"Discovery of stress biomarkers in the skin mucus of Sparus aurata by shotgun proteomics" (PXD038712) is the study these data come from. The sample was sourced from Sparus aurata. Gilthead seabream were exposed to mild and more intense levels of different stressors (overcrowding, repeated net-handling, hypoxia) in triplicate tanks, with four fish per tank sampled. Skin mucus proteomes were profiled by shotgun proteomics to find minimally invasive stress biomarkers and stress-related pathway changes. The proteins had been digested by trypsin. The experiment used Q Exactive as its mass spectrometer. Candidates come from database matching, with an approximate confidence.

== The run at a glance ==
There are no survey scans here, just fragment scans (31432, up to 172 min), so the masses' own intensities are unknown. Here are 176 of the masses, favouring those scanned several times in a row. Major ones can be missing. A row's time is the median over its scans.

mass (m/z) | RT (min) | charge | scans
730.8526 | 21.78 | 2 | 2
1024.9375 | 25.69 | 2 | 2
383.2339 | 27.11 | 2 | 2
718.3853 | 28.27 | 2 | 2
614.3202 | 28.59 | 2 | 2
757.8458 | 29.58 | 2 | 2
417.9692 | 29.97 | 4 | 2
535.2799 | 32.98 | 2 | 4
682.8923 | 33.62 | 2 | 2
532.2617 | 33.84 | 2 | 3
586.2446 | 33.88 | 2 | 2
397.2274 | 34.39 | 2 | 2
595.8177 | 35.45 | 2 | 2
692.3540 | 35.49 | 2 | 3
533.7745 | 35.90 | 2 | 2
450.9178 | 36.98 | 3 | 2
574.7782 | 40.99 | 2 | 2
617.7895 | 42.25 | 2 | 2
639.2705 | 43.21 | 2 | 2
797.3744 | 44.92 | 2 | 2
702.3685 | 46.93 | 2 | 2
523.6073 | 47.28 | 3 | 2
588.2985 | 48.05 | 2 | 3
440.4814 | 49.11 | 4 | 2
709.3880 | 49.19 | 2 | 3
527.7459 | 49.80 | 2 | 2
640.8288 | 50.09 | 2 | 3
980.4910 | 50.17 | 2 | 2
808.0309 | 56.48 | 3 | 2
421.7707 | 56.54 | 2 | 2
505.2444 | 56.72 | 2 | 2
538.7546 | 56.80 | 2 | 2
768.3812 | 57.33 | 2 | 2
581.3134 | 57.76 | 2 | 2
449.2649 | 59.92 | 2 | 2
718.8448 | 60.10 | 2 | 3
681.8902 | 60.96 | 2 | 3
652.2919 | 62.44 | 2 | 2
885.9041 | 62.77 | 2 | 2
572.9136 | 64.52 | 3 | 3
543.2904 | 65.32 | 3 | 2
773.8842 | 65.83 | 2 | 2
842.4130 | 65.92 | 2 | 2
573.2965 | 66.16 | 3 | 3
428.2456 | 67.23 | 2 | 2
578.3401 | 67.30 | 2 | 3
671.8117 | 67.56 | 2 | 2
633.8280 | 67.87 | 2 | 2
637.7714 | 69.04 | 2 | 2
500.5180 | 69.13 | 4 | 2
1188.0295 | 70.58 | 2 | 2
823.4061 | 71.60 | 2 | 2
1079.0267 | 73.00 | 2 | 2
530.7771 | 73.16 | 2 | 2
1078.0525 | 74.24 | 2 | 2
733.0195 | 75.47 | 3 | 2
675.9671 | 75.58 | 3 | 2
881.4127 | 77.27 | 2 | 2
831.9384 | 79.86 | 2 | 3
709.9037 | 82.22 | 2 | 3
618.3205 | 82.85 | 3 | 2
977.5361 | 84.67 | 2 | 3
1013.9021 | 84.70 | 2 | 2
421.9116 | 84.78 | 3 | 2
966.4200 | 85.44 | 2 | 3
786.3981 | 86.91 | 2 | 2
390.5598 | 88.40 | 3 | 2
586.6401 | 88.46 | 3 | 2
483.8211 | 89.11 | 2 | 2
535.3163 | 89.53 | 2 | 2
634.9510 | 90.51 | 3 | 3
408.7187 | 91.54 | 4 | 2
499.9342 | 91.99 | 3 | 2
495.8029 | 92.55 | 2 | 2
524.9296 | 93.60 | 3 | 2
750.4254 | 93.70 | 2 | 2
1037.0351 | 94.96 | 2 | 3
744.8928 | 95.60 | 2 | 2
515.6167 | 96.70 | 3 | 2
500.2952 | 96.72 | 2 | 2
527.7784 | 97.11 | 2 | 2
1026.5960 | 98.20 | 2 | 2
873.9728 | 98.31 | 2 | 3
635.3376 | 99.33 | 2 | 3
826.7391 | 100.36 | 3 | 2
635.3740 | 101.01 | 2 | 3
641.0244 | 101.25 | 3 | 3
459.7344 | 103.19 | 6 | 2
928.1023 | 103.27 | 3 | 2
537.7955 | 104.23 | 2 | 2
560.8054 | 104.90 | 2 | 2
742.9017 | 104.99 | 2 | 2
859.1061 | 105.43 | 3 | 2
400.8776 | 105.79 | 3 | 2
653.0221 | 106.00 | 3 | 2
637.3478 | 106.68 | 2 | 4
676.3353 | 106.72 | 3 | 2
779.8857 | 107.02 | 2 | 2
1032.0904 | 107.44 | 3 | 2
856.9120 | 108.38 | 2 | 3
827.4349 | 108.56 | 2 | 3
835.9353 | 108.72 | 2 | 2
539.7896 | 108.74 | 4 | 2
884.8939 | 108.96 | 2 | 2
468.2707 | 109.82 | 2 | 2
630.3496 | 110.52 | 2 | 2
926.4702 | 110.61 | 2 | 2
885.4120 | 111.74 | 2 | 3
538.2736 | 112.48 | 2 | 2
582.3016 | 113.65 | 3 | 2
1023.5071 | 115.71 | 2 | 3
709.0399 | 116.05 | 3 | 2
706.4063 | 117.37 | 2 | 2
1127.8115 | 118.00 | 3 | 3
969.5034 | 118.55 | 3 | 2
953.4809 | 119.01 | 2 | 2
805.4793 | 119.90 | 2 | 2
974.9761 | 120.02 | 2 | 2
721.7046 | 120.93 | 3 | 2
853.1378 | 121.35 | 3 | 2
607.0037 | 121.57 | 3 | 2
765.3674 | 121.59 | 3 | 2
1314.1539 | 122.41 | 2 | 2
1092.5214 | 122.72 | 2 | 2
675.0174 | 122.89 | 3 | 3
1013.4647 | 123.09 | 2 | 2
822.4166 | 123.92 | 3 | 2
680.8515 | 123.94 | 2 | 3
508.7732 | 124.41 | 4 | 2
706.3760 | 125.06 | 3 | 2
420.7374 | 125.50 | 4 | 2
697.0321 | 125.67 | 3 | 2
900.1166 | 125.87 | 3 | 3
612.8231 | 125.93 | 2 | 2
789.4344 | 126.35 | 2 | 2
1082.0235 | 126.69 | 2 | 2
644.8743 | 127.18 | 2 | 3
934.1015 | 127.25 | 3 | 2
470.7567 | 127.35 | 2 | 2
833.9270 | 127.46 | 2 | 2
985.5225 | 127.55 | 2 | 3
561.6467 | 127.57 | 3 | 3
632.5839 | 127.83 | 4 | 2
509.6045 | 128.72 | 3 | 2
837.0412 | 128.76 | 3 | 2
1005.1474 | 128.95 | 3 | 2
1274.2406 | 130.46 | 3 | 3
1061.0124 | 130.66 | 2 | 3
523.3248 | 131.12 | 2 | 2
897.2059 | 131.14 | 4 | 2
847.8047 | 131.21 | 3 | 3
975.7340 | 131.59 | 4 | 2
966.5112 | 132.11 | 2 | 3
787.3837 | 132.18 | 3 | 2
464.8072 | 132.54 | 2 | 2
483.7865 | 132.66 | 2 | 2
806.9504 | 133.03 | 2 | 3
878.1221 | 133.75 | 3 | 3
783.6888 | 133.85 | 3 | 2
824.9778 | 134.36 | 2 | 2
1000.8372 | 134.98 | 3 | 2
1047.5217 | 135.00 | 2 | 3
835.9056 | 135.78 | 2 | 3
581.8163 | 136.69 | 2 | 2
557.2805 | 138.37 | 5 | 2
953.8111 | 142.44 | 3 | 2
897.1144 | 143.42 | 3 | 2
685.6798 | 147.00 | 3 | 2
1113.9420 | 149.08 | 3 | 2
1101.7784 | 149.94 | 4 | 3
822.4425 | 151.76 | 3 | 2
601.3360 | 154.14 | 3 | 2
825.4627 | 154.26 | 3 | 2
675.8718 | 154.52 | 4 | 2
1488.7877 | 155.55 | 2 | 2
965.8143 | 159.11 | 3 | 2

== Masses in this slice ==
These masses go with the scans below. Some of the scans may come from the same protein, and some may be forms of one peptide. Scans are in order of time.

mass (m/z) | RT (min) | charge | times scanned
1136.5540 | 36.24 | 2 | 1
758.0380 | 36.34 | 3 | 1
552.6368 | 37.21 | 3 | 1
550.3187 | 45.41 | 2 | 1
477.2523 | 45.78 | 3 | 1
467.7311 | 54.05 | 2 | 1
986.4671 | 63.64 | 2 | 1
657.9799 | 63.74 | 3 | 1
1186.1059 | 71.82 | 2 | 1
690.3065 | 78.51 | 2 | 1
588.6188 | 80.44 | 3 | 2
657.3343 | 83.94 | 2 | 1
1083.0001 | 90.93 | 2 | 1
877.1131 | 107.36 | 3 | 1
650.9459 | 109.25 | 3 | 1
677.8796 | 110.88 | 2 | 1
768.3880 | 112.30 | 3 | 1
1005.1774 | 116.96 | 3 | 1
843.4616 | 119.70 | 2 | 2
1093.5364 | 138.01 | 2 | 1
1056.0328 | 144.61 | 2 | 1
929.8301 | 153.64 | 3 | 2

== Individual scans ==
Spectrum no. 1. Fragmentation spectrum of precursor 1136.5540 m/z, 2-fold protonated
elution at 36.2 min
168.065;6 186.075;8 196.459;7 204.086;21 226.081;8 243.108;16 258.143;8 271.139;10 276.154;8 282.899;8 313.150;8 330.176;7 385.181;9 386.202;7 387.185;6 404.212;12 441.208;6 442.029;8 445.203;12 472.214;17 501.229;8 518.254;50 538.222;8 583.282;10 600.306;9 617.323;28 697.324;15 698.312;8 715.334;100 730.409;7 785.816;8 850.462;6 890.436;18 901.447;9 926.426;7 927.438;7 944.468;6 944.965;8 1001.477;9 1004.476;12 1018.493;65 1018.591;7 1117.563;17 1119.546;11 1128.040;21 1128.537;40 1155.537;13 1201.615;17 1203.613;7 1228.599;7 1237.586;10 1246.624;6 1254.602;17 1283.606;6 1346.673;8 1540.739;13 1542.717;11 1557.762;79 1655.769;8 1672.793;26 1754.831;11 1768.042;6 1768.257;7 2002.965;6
Candidates:
- AAQNSKDPNTQVGAC[Carbamidomethyl]IVNQEK 0.99
Fragment ions:
276.154	y2
404.212	y3
518.254	y4
617.323	y5
730.409	y6
890.436	y7
1018.493	y9
1117.563	y10
1346.673	y12
1557.762	y14
1672.793	y15
944.468	y17²⁺
1001.477	y18²⁺
271.139	b3
385.181	b4
472.214	b5
600.306	b6
715.334	b7
926.426	b9
1155.537	b11
1254.602	b12
1655.769	b16
1754.831	b17
258.143	y2-H2O
386.202	y3-H2O
387.185	y3-NH3
501.229	y4-NH3
1228.599	y11-NH3
1540.739	y14-NH3
583.282	b6-NH3
697.324	b7-H2O
698.312	b7-NH3
1237.586	b12-NH3
1128.040	precursor-NH3²⁺
243.108	internal-QN
313.150	internal-PNT
330.176	internal-NSK
441.208	internal-PNTQ
445.203	internal-NSKD
927.438	b9 isotope
944.965	y17²⁺ isotope
1128.537	precursor-NH3²⁺ isotope

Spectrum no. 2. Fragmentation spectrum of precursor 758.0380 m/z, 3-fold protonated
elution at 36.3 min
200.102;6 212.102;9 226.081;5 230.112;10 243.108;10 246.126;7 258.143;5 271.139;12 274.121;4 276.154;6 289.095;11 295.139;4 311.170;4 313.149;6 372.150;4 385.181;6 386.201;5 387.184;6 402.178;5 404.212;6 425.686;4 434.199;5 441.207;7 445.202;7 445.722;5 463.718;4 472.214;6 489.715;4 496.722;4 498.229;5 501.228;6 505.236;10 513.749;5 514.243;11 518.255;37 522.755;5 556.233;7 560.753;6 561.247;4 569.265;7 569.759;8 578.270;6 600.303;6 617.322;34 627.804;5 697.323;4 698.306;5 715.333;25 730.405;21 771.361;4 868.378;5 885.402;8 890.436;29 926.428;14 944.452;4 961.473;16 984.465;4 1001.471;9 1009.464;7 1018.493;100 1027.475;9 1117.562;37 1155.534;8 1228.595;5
Same neutral mass as scan 1, in a different charge state and at about the same time. The peaks in common include scan 1's y3, y4, y5, y6, y7, y9, y10 and y17²⁺.
Candidates:
- AAQNSKDPNTQVGAC[Carbamidomethyl]IVNQEK 0.99
Fragment ions:
276.154	y2
404.212	y3
518.255	y4
617.322	y5
730.405	y6
890.436	y7
445.722	y7²⁺
961.473	y8
1018.493	y9
1117.562	y10
944.452	y17²⁺
271.139	b3
385.181	b4
472.214	b5
600.303	b6
715.333	b7
926.428	b9
463.718	b9²⁺
1027.475	b10
514.243	b10²⁺
1155.534	b11
578.270	b11²⁺
627.804	b12²⁺
258.143	y2-H2O
386.201	y3-H2O
387.184	y3-NH3
501.228	y4-NH3
1228.595	y11-NH3
697.323	b7-H2O
698.306	b7-NH3
1009.464	b10-H2O
505.236	b10-H2O²⁺
569.265	b11-H2O²⁺
569.759	b11-NH3²⁺
200.102	internal-AQ
212.102	internal-PN
230.112	internal-TQ
243.108	internal-QN
246.126	internal-C[Carbamidomethyl]I-CO
274.121	internal-C[Carbamidomethyl]I
289.095	internal-GAC[Carbamidomethyl]
295.139	internal-PNT-H2O
313.149	internal-PNT
372.150	internal-NQE
402.178	internal-GAC[Carbamidomethyl]I
441.207	internal-PNTQ
445.202	internal-NSKD

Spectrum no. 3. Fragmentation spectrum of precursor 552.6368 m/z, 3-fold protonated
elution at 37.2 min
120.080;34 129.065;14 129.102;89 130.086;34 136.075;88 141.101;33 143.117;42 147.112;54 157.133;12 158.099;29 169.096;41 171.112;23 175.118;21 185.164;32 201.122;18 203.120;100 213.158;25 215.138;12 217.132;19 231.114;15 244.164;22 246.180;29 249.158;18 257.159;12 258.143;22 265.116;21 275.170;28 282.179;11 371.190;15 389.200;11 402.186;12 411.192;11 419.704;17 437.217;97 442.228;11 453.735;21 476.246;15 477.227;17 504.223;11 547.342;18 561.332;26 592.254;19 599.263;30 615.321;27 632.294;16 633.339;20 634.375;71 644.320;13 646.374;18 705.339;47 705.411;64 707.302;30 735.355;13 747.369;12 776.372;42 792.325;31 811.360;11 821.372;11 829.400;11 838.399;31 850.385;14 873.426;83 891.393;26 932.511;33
Candidates:
- LKHEDTNLASSTIVK 0.90
Fragment ions:
147.112	y1
246.180	y2
547.342	y5
634.375	y6
705.411	y7
838.399	b7
419.704	b7²⁺
476.246	b8²⁺
129.102	y1-H2O
130.086	y1-NH3
821.372	b7-NH3
411.192	b7-NH3²⁺

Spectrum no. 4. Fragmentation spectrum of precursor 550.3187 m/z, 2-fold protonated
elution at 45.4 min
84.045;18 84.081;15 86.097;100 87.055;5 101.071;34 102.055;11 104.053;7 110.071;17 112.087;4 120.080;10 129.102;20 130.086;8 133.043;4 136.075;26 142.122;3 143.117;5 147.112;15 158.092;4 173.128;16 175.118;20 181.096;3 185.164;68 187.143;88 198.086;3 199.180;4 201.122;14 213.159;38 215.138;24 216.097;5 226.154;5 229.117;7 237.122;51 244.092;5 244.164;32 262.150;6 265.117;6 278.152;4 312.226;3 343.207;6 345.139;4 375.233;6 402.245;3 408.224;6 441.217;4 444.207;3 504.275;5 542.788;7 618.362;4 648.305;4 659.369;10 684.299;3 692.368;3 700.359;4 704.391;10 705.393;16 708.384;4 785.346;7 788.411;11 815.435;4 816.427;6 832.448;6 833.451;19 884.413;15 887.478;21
Candidates:
- VIVESASGIPK 0.90
Fragment ions:
147.112	y1
244.164	y2
659.369	y7
788.411	y8
887.478	y9
213.159	b2
312.226	b3
129.102	y1-H2O
130.086	y1-NH3
226.154	y2-H2O
185.164	a2
198.086	internal-ASG-H2O
216.097	internal-ASG
84.045	Imm-E-H2O
84.081	Imm-K-NH3
86.097	Imm-L/I
102.055	Imm-E

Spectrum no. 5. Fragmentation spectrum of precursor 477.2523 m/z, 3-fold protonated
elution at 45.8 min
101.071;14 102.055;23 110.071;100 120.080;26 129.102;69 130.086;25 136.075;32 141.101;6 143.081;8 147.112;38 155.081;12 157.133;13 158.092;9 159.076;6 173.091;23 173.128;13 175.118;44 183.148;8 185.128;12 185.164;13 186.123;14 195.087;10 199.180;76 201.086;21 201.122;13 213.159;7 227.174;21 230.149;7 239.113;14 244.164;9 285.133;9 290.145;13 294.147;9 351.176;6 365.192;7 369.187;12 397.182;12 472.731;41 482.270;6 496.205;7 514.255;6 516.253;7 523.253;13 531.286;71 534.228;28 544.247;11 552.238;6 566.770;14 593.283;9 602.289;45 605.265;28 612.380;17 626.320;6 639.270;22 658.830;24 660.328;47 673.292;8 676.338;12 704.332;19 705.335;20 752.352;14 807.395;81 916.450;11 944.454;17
Candidates:
- ILASTHFEPTSAR 0.99
Fragment ions:
175.118	y1
531.286	y5
660.328	y6
807.395	y7
944.454	y8
472.731	y8²⁺
523.253	y9²⁺
566.770	y10²⁺
602.289	y11²⁺
658.830	y12²⁺
227.174	b2
158.092	y1-NH3
514.255	y5-NH3
593.283	y11-H2O²⁺
199.180	a2
157.133	internal-LA-CO
159.076	internal-AS
185.128	internal-LA
239.113	internal-TH
285.133	internal-HF
397.182	internal-ASTH
102.055	Imm-E
110.071	Imm-H
120.080	Imm-F
Likely co-fragmented peptide: RFDDAVVQSDM[Oxidation]K (3+), giving y1 147.112, y2 294.147, y4 496.205, b4 534.228, b5 605.265, b6 704.332

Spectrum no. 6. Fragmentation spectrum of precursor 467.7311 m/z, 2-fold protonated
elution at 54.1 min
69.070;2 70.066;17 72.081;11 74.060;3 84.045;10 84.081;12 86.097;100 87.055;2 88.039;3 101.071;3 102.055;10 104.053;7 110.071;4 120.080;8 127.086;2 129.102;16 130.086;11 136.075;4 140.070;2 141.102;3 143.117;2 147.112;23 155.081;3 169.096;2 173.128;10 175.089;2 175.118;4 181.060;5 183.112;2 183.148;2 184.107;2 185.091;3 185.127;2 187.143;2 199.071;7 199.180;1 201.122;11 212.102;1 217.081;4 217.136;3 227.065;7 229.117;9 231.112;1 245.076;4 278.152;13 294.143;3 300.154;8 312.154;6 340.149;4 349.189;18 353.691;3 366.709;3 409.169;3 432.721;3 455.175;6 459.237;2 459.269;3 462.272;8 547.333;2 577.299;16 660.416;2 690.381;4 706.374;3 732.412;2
Candidates:
- EDIDIAMK 0.99
Fragment ions:
147.112	y1
278.152	y2
349.189	y3
462.272	y4
577.299	y5
690.381	y6
245.076	b2
129.102	y1-H2O
130.086	y1-NH3
227.065	b2-H2O
340.149	b3-H2O
455.175	b4-H2O
102.055	a1
217.081	a2
185.127	internal-IA
201.122	internal-DI-CO
229.117	internal-DI
300.154	internal-DIA
84.045	Imm-E-H2O
84.081	Imm-K-NH3
86.097	Imm-L/I
88.039	Imm-D
104.053	Imm-M

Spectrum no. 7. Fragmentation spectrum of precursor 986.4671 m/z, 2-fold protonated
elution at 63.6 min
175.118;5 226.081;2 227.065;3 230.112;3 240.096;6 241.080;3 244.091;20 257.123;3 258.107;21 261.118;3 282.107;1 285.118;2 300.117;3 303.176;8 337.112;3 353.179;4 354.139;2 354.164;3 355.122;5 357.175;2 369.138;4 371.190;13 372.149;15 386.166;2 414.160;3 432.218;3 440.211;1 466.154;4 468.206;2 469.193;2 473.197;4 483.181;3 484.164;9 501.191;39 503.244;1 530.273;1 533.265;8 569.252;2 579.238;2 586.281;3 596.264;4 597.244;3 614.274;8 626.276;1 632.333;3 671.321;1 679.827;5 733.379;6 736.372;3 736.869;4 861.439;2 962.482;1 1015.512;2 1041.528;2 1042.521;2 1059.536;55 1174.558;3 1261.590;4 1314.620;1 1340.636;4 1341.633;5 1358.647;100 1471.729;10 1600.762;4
Candidates:
- DQQELPSDPTQTVTEQR 0.99
Fragment ions:
175.118	y1
303.176	y2
432.218	y3
533.265	y4
632.333	y5
733.379	y6
861.439	y7
962.482	y8
1059.536	y9
530.273	y9²⁺
1174.558	y10
1261.590	y11
1358.647	y12
679.827	y12²⁺
1471.729	y13
736.372	y13²⁺
1600.762	y14
244.091	b2
372.149	b3
501.191	b4
614.274	b5
1041.528	y9-H2O
1340.636	y12-H2O
226.081	b2-H2O
227.065	b2-NH3
354.139	b3-H2O
355.122	b3-NH3
483.181	b4-H2O
484.164	b4-NH3
596.264	b5-H2O
597.244	b5-NH3
473.197	a4
586.281	a5
230.112	internal-TQ
240.096	internal-QE-H2O
257.123	internal-QQ
258.107	internal-QE
282.107	internal-PSD-H2O
300.117	internal-PSD
353.179	internal-QEL-H2O
371.190	internal-QEL
386.166	internal-QQE
626.276	internal-PSDPTQ
736.869	y13²⁺ isotope
1341.633	y12-H2O isotope

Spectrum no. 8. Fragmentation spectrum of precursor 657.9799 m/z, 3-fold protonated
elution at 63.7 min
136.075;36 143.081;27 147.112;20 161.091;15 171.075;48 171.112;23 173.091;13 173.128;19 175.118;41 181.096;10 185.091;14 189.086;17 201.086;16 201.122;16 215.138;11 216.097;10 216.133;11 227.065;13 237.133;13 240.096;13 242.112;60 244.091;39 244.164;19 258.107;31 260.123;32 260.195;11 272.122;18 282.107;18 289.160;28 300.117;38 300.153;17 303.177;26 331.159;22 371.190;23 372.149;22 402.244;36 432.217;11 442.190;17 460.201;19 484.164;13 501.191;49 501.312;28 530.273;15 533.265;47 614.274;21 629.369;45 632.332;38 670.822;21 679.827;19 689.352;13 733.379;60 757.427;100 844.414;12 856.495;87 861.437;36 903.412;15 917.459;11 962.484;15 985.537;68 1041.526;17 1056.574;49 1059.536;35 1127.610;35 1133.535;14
The same neutral mass as scan 7, at another charge and at about the same time. Recurring here: scan 7's y4, y5, y6, y7, y8, y9, y9²⁺ and y12²⁺.
Candidates:
- DQQELPSDPTQTVTEQR 0.99
Fragment ions:
175.118	y1
303.177	y2
432.217	y3
533.265	y4
632.332	y5
733.379	y6
861.437	y7
962.484	y8
1059.536	y9
530.273	y9²⁺
679.827	y12²⁺
244.091	b2
372.149	b3
501.191	b4
614.274	b5
844.414	y7-NH3
1041.526	y9-H2O
670.822	y12-H2O²⁺
227.065	b2-NH3
484.164	b4-NH3
216.097	a2
282.107	internal-PSD-H2O
300.117	internal-PSD
371.190	internal-QEL
442.190	internal-DPTQ
Likely co-fragmented peptide: STAAEVQQVLNR (2+), giving b2 189.086, b3 260.123, y2 289.160, b4 331.159, y3 402.244, b5 460.201, y4 501.312, y5 629.369, y6 757.427, y7 856.495, y8 985.537, y9 1056.574, y10 1127.610

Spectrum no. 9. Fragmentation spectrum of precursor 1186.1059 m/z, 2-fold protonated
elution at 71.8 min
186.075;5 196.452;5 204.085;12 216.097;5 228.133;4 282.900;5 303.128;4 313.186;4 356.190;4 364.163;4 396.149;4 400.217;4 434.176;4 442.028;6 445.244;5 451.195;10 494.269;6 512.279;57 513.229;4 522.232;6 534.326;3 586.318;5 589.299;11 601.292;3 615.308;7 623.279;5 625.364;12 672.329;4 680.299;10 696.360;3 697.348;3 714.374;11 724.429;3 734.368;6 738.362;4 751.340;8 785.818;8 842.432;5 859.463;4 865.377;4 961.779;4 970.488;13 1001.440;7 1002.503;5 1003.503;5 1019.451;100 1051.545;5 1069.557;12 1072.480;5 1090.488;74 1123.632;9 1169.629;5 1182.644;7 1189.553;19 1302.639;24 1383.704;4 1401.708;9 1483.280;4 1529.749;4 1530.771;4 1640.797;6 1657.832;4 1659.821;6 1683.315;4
Candidates:
- LAQSSQVQQVLVAPGNAGTASC[Carbamidomethyl]GK 0.99
Fragment ions:
364.163	y3
451.195	y4
522.232	y5
623.279	y6
680.299	y7
751.340	y8
865.377	y9
1019.451	y11
1090.488	y12
1189.553	y13
1302.639	y14
1401.708	y15
1657.832	y17
313.186	b3
400.217	b4
615.308	b6
714.374	b7
842.432	b8
970.488	b9
1069.557	b10
1182.644	b11
1001.440	y11-H2O
1072.480	y12-H2O
1383.704	y15-H2O
1640.797	y17-NH3
696.360	b7-H2O
697.348	b7-NH3
1051.545	b10-H2O
216.097	internal-QS
228.133	internal-QV
303.128	internal-QSS
356.190	internal-QVQ

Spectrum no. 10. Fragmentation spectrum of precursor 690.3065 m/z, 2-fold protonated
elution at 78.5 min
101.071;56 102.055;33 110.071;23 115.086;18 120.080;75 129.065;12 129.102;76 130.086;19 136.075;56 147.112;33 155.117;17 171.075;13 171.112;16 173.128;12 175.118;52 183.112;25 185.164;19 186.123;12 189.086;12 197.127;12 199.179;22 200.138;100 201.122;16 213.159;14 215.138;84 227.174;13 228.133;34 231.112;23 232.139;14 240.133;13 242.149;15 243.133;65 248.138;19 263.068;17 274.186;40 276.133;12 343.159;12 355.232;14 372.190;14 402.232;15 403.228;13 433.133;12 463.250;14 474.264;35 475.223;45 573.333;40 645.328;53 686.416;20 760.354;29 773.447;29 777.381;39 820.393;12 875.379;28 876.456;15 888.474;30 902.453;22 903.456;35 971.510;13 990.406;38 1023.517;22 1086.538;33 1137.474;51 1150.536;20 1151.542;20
Candidates:
- LEFDDDGLGGEGR 0.99
Fragment ions:
175.118	y1
232.139	y2
475.223	y5
645.328	y7
760.354	y8
875.379	y9
990.406	y10
1137.474	y11
243.133	b2
372.190	b3-H2O
215.138	a2
228.133	internal-GLG
343.159	internal-DGLG
102.055	Imm-E
120.080	Imm-F

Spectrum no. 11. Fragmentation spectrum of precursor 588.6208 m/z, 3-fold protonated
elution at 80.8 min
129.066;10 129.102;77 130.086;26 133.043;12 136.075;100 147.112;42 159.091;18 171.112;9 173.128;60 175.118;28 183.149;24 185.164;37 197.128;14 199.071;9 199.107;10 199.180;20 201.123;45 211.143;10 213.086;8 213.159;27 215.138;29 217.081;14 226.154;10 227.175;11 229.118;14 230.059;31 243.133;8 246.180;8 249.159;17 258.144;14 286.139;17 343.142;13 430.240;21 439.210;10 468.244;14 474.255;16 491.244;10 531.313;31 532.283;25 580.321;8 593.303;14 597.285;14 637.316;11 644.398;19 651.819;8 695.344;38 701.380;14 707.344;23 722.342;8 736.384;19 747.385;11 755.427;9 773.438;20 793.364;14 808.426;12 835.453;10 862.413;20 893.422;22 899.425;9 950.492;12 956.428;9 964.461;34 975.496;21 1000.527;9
Candidates:
- MHGLPEQYLYGTQAR 0.90
Fragment ions:
175.118	y1
532.283	y5
695.344	y6
808.426	y7
439.210	b4
793.364	b7
956.428	b8
136.075	Imm-Y

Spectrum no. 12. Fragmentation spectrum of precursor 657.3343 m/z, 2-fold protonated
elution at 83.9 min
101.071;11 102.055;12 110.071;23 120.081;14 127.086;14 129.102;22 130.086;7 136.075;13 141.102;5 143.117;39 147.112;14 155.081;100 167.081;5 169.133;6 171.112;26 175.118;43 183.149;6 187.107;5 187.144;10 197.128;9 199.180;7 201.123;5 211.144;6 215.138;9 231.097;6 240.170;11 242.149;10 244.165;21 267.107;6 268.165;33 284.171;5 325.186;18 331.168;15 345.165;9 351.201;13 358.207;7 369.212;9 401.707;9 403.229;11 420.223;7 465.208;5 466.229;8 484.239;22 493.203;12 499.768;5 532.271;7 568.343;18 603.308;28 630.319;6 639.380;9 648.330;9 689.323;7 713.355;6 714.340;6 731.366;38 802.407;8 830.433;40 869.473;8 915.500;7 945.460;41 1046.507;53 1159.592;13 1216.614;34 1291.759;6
Candidates:
- PGLTDVQAELDR 0.99
Fragment ions:
175.118	y1
403.229	y3
532.271	y4
603.308	y5
731.366	y6
830.433	y7
945.460	y8
1046.507	y9
1159.592	y10
1216.614	y11
155.081	b2
268.165	b3
369.212	b4
484.239	b5
713.355	y6-H2O
714.340	y6-NH3
351.201	b4-H2O
466.229	b5-H2O
127.086	a2
240.170	a3
648.330	precursor-H2O²⁺
143.117	internal-GL-CO
171.112	internal-GL
187.144	internal-LT-CO
197.128	internal-LT-H2O
215.138	internal-LT
101.071	Imm-Q
102.055	Imm-E

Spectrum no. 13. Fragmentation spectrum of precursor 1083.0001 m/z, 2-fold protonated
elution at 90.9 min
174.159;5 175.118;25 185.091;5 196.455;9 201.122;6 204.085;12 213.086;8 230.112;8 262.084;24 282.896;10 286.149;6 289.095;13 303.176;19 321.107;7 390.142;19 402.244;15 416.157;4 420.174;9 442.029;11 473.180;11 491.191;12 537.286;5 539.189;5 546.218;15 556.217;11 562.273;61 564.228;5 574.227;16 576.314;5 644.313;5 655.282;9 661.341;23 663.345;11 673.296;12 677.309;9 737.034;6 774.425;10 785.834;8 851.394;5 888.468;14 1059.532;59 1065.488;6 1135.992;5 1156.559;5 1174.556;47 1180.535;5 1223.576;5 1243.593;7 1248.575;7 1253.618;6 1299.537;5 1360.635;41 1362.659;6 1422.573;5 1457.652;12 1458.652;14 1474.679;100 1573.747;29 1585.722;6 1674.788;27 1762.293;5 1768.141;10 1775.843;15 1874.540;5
Candidates:
- TC[Carbamidomethyl]QTTVNWDGNNLVC[Carbamidomethyl]VQR 0.99
Fragment ions:
175.118	y1
303.176	y2
402.244	y3
562.273	y4
661.341	y5
774.425	y6
888.468	y7
1059.532	y9
1174.556	y10
1360.635	y11
1474.679	y12
1573.747	y13
1674.788	y14
1775.843	y15
262.084	b2
390.142	b3
491.191	b4
286.149	y2-NH3
644.313	y5-NH3
1457.652	y12-NH3
473.180	b4-H2O
574.227	b5-H2O
673.296	b6-H2O
201.122	internal-TV
230.112	internal-QT
289.095	internal-C[Carbamidomethyl]Q
416.157	internal-NWD
1458.652	y12-NH3 isotope

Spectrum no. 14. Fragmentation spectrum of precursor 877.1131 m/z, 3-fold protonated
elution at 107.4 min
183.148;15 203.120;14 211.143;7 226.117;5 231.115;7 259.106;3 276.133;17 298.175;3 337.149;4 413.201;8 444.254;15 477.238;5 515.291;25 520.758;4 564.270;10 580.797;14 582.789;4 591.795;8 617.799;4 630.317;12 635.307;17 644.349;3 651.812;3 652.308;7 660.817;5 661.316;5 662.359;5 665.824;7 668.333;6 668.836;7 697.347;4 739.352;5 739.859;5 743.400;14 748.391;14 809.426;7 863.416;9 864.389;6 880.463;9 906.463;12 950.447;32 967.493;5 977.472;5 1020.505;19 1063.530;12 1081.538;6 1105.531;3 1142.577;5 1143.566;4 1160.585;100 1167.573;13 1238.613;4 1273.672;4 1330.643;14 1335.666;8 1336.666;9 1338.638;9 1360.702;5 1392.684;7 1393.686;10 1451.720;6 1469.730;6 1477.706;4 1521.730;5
Candidates:
- AAPAHTIFASNTSSLPISDIASSTNR 0.99
Fragment ions:
477.238	y4
564.270	y5
635.307	y6
748.391	y7
863.416	y8
950.447	y9
1063.530	y10
1160.585	y11
580.797	y11²⁺
1273.672	y12
1360.702	y13
662.359	b7
809.426	b8
880.463	b9
967.493	b10
1081.538	b11
591.795	b12²⁺
1469.730	b15
1142.577	y11-H2O
1143.566	y11-NH3
644.349	b7-H2O
582.789	b12-H2O²⁺
1338.638	b14-H2O
1451.720	b15-H2O
183.148	internal-LP-CO
211.143	internal-LP
298.175	internal-SLP
413.201	internal-PISD

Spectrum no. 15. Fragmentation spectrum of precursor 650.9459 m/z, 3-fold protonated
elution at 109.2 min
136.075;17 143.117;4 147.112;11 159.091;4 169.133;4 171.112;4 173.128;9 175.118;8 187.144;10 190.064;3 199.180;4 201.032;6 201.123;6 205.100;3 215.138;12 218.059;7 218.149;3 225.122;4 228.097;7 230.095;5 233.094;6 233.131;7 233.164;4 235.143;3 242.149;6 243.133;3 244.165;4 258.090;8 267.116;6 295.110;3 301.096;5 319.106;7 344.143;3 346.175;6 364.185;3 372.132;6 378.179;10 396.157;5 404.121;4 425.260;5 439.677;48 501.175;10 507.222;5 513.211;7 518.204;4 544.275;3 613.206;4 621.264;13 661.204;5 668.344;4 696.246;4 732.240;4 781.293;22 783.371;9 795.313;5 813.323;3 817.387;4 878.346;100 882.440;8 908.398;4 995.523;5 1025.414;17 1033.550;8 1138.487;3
Candidates:
- GC[Carbamidomethyl]TMYVTLFPC[Carbamidomethyl]NEC[Carbamidomethyl]AK 0.99
Fragment ions:
147.112	y1
218.149	y2
378.179	y3
507.222	y4
621.264	y5
781.293	y6
878.346	y7
439.677	y7²⁺
1025.414	y8
513.211	y8²⁺
1138.487	y9
218.059	b2
319.106	b3
613.206	b5
813.323	b7
201.123	y2-NH3
301.096	b3-H2O
795.313	b7-H2O
908.398	b8-H2O
190.064	a2
187.144	internal-TL-CO
205.100	internal-TM-CO
215.138	internal-TL
230.095	internal-PC[Carbamidomethyl]-CO
233.094	internal-TM
258.090	internal-PC[Carbamidomethyl]
267.116	internal-MY-CO
295.110	internal-MY
346.175	internal-YVT-H2O
364.185	internal-YVT
372.132	internal-PC[Carbamidomethyl]N
396.157	internal-TMY
404.121	internal-C[Carbamidomethyl]NE
501.175	internal-PC[Carbamidomethyl]NE
661.204	internal-PC[Carbamidomethyl]NEC[Carbamidomethyl]
732.240	internal-PC[Carbamidomethyl]NEC[Carbamidomethyl]A
136.075	Imm-Y
Likely co-fragmented peptide: LQQELDDLLVDQDHLR (3+), giving y1 175.118, b2 242.149, y3 425.260, y5 668.344, y6 783.371, y7 882.440, y8 995.523

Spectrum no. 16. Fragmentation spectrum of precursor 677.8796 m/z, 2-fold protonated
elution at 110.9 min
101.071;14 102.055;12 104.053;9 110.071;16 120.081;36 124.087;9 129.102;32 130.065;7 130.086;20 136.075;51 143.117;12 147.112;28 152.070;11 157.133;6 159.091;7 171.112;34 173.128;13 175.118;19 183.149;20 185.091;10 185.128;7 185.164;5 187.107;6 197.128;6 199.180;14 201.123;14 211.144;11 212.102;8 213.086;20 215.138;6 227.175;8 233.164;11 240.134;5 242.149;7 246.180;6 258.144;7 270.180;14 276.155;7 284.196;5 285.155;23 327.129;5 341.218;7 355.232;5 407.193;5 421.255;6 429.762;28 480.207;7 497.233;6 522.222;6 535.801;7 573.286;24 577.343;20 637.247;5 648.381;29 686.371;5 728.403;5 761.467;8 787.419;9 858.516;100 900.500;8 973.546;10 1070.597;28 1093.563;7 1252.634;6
Candidates:
- LGNPDPIAGVVFR 0.99
Fragment ions:
175.118	y1
421.255	y3
577.343	y5
648.381	y6
761.467	y7
858.516	y8
429.762	y8²⁺
973.546	y9
1070.597	y10
535.801	y10²⁺
171.112	b2
285.155	b3
497.233	b5
480.207	b5-NH3
143.117	a2
157.133	internal-IA-CO
183.149	internal-PI-CO
185.091	internal-PD-CO
185.128	internal-IA
211.144	internal-PI
212.102	internal-NP
213.086	internal-PD
242.149	internal-IAG
327.129	internal-NPD
120.081	Imm-F
Likely co-fragmented peptide: AVVALLTIPEAEK (2+), giving y1 147.112, b3 270.180, y2 276.155, b4 341.218, y5 573.286, y6 686.371, y7 787.419, y8 900.500

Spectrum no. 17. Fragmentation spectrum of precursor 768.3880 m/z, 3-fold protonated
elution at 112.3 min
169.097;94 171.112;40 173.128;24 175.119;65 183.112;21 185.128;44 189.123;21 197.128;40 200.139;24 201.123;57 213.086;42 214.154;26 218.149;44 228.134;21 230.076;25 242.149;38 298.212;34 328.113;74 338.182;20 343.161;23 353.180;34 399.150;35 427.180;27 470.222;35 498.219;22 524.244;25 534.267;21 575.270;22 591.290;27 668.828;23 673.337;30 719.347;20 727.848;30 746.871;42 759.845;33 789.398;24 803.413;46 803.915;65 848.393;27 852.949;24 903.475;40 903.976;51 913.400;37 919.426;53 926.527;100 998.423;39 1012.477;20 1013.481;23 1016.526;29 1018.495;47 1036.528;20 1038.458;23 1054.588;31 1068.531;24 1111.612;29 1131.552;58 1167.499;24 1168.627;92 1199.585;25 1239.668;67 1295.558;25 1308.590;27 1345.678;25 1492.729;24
Candidates:
- APDDVTVLFGGDTNLRDAEVAK 0.90
Fragment ions:
218.149	y2
1345.678	y13
673.337	y13²⁺
1492.729	y14
746.871	y14²⁺
803.413	y15²⁺
852.949	y16²⁺
903.475	y17²⁺
169.097	b2
399.150	b4
498.219	b5
200.139	y2-H2O
201.123	y2-NH3
470.222	a5
230.076	internal-GGD
328.113	internal-PDD
427.180	internal-PDDV
803.915	y15²⁺ isotope
903.976	y17²⁺ isotope

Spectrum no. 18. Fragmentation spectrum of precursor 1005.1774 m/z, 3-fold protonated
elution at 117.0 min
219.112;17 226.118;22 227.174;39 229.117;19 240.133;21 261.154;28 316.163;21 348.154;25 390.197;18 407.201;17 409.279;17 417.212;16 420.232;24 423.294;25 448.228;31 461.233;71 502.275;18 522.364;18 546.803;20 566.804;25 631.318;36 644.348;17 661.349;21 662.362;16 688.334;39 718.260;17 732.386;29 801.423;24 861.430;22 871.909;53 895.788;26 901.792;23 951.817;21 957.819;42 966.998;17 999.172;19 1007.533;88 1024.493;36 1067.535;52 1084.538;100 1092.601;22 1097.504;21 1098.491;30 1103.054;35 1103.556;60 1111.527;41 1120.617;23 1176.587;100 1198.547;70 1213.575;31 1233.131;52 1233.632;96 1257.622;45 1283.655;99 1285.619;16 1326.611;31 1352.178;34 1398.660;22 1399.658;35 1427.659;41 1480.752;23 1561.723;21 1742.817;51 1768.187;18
Candidates:
- AAPAHTIFASNTSSLPISDIASSTNRLDR 0.90
Fragment ions:
566.804	y10²⁺
966.998	y18²⁺
1067.535	y20²⁺
1103.054	y21²⁺
1176.587	y22²⁺
1233.131	y23²⁺
1283.655	y24²⁺
1352.178	y25²⁺
957.819	y27³⁺
240.133	b3
448.228	b5
662.362	b7
644.348	b7-H2O
420.232	a5
999.172	precursor-H2O³⁺
407.201	internal-PAHT
1103.556	y21²⁺ isotope
1233.632	y23²⁺ isotope

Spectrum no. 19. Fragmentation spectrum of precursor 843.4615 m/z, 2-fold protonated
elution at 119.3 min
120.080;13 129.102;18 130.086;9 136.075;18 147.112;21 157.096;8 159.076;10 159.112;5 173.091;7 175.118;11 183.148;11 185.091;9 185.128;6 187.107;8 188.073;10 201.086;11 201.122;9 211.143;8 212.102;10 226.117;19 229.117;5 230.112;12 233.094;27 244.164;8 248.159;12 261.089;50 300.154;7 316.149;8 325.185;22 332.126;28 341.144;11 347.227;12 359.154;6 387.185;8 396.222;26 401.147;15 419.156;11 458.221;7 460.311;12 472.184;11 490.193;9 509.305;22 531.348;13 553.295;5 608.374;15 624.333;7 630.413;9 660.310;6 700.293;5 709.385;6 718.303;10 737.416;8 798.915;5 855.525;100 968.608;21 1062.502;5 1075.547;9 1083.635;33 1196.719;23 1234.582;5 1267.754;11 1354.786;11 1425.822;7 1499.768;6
Candidates:
- MEASALDIPQVAIVTK 0.99
Fragment ions:
147.112	y1
248.159	y2
347.227	y3
460.311	y4
531.348	y5
630.413	y6
855.525	y8
968.608	y9
1083.635	y10
1196.719	y11
1267.754	y12
1354.786	y13
1425.822	y14
261.089	b2
332.126	b3
419.156	b4
490.193	b5
718.303	b7
129.102	y1-H2O
130.086	y1-NH3
401.147	b4-H2O
472.184	b5-H2O
700.293	b7-H2O
233.094	a2
159.076	internal-AS
173.091	internal-EA-CO
183.148	internal-IP-CO
185.128	internal-AL
201.086	internal-EA
201.122	internal-VT
211.143	internal-IP
212.102	internal-ASA-H2O
226.117	internal-PQ
229.117	internal-LD
230.112	internal-ASA
300.154	internal-ALD
325.185	internal-PQV
359.154	internal-EASA
387.185	internal-SALD
396.222	internal-PQVA
509.305	internal-PQVAI
608.374	internal-PQVAIV

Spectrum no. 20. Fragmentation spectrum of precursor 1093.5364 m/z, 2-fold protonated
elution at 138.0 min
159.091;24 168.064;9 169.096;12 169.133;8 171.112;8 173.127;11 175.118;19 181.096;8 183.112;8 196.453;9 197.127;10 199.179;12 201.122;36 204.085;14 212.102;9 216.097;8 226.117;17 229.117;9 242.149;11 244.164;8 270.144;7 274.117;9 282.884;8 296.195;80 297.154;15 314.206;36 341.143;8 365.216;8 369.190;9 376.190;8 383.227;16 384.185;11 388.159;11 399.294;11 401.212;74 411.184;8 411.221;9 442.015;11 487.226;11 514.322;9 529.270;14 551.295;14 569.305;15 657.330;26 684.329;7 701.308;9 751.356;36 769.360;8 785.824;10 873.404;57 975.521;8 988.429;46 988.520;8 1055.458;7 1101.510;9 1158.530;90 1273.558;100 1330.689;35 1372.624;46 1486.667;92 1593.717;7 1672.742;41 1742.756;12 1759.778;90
Candidates:
- LSLISWNVDGLDSEQQPER 0.99
Fragment ions:
175.118	y1
401.212	y3
529.270	y4
657.330	y5
873.404	y7
988.429	y8
1101.510	y9
1158.530	y10
1273.558	y11
1372.624	y12
1486.667	y13
1672.742	y14
1759.778	y15
201.122	b2
314.206	b3
514.322	b5
384.185	y3-NH3
1742.756	y15-NH3
183.112	b2-H2O
296.195	b3-H2O
173.127	a2
171.112	internal-GL
226.117	internal-QP
229.117	internal-LD
274.117	internal-SW
388.159	internal-SWN
487.226	internal-SWNV
159.091	Imm-W

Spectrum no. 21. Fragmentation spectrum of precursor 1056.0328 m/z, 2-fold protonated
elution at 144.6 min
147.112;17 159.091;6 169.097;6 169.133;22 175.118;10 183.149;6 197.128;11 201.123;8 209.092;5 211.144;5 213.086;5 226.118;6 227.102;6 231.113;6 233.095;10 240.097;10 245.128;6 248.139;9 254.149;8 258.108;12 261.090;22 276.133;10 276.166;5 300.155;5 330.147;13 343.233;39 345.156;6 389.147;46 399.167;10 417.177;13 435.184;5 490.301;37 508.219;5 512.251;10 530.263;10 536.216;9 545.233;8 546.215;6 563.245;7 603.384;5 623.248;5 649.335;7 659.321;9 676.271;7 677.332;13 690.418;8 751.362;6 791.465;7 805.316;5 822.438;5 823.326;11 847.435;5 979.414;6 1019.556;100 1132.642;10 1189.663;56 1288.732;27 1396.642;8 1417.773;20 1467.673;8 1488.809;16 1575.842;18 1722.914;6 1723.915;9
Candidates:
- MEQFSAEVGIPMTSIFPVK 0.99
Fragment ions:
147.112	y1
343.233	y3
490.301	y4
603.384	y5
690.418	y6
791.465	y7
1019.556	y9
1132.642	y10
1189.663	y11
1288.732	y12
1417.773	y13
1488.809	y14
1575.842	y15
1722.914	y16
261.090	b2
389.147	b3
536.216	b4
623.248	b5
823.326	b7
979.414	b9
676.271	b6-H2O
805.316	b7-H2O
233.095	a2
508.219	a4
169.133	internal-PV-CO
183.149	internal-IP-CO
197.128	internal-PV
201.123	internal-SI
211.144	internal-IP
240.097	internal-EQ-H2O
245.128	internal-FP
248.139	internal-QF-CO
258.108	internal-EQ
276.133	internal-QF
300.155	internal-AEV
330.147	internal-PMT
417.177	internal-PMTS
435.184	internal-FSAE
530.263	internal-PMTSI
677.332	internal-PMTSIF
1723.915	y16 isotope

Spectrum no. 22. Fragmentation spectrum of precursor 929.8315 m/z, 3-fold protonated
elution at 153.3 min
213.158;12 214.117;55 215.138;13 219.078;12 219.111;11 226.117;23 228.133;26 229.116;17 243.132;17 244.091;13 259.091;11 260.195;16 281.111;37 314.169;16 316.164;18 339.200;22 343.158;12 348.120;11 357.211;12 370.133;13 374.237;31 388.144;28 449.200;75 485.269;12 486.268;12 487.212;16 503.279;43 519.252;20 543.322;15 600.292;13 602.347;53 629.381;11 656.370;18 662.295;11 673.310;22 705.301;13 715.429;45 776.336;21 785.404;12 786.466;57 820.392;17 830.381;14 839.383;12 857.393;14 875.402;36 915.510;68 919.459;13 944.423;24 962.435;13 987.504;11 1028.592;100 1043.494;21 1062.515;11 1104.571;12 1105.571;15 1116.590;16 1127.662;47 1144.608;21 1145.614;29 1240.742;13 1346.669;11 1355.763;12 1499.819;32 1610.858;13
Candidates:
- NVSTSTDAVSVVQGSDLVIEAIVENLK 0.90
Fragment ions:
260.195	y2
374.237	y3
503.279	y4
602.347	y5
715.429	y6
786.466	y7
915.510	y8
1028.592	y9
1127.662	y10
1240.742	y11
1355.763	y12
1499.819	y14
214.117	b2
705.301	b7
776.336	b8
875.402	b9
962.435	b10
357.211	y3-NH3
485.269	y4-H2O
1610.858	y15-NH3
857.393	b9-H2O
944.423	b10-H2O
1043.494	b11-H2O
213.158	internal-LV
215.138	internal-IE-CO
228.133	internal-VQ
229.116	internal-DL
243.132	internal-IE
244.091	internal-EN
314.169	internal-IEA
343.158	internal-VEN
388.144	internal-QGSD

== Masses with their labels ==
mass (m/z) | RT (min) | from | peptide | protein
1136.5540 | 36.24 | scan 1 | AAQNSKDPNTQVGAC[Carbamidomethyl]IVNQEK | Deoxycytidylate deaminase (A0A671W2G8)
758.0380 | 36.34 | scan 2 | AAQNSKDPNTQVGAC[Carbamidomethyl]IVNQEK | Deoxycytidylate deaminase (A0A671W2G8)
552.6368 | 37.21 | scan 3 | LKHEDTNLASSTIVK | ARRB2
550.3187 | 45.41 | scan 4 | VIVESASGIPK | MYOF
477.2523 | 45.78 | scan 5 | ILASTHFEPTSAR | erap2
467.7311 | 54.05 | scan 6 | EDIDIAMK | HADH
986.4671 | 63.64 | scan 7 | DQQELPSDPTQTVTEQR | HDHD5
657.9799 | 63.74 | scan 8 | DQQELPSDPTQTVTEQR | HDHD5
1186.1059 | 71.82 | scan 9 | LAQSSQVQQVLVAPGNAGTASC[Carbamidomethyl]GK | GART
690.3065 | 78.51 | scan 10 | LEFDDDGLGGEGR | TOP2B
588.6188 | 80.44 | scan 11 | MHGLPEQYLYGTQAR | TOP2B
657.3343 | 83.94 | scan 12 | PGLTDVQAELDR | DYNC1LI2
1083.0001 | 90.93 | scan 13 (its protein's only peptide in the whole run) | TC[Carbamidomethyl]QTTVNWDGNNLVC[Carbamidomethyl]VQR | rbp5 (rests on one peptide)
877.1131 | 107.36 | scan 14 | AAPAHTIFASNTSSLPISDIASSTNR | HADH
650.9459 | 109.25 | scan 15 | GC[Carbamidomethyl]TMYVTLFPC[Carbamidomethyl]NEC[Carbamidomethyl]AK | Deoxycytidylate deaminase (A0A671W2G8)
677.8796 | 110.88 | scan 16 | LGNPDPIAGVVFR | MYOF
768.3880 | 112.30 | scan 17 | APDDVTVLFGGDTNLRDAEVAK | TDP2
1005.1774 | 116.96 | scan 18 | AAPAHTIFASNTSSLPISDIASSTNRLDR | HADH
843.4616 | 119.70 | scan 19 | MEASALDIPQVAIVTK | Interferon-induced protein 44-like (A0A671TXC7)
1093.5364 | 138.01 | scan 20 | LSLISWNVDGLDSEQQPER | TDP2
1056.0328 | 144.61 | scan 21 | MEQFSAEVGIPMTSIFPVK | Interferon-induced protein 44-like (A0A671TXC7)
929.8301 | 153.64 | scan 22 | NVSTSTDAVSVVQGSDLVIEAIVENLK | HADH

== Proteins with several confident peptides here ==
- Scans 1, 2 and 15: 2 peptides of Deoxycytidylate deaminase (LOC115581070, A0A671W2G8). These scans cover residues 11-31 and 84-99 of its 141 residues.
- Scans 4 and 16: 2 peptides of Myoferlin (MYOF, A0A671Y8U1). These scans cover residues 4-14 and 17-29 of its 2008 residues.
- Scans 6, 14, 18 and 22: 4 peptides of 3-hydroxyacyl-CoA dehydrogenase (HADH, A0A671WSK9). These scans cover residues 94-120, 132-160 and 237-244 of its 313 residues.
- Scans 10 and 11: 2 peptides of DNA topoisomerase 2 (TOP2B, A0A671W9N2). These scans cover residues 686-700 and 1258-1270 of its 1358 residues.
- Scans 17 and 20: 2 peptides of Tyrosyl-DNA phosphodiesterase 2 (TDP2, A0A671Z057). These scans cover residues 25-43 and 160-181 of its 271 residues.
- Scans 19 and 21: 2 peptides of Interferon-induced protein 44-like (LOC115574114, A0A671TXC7). These scans cover residues 173-188 and 213-231 of its 276 residues.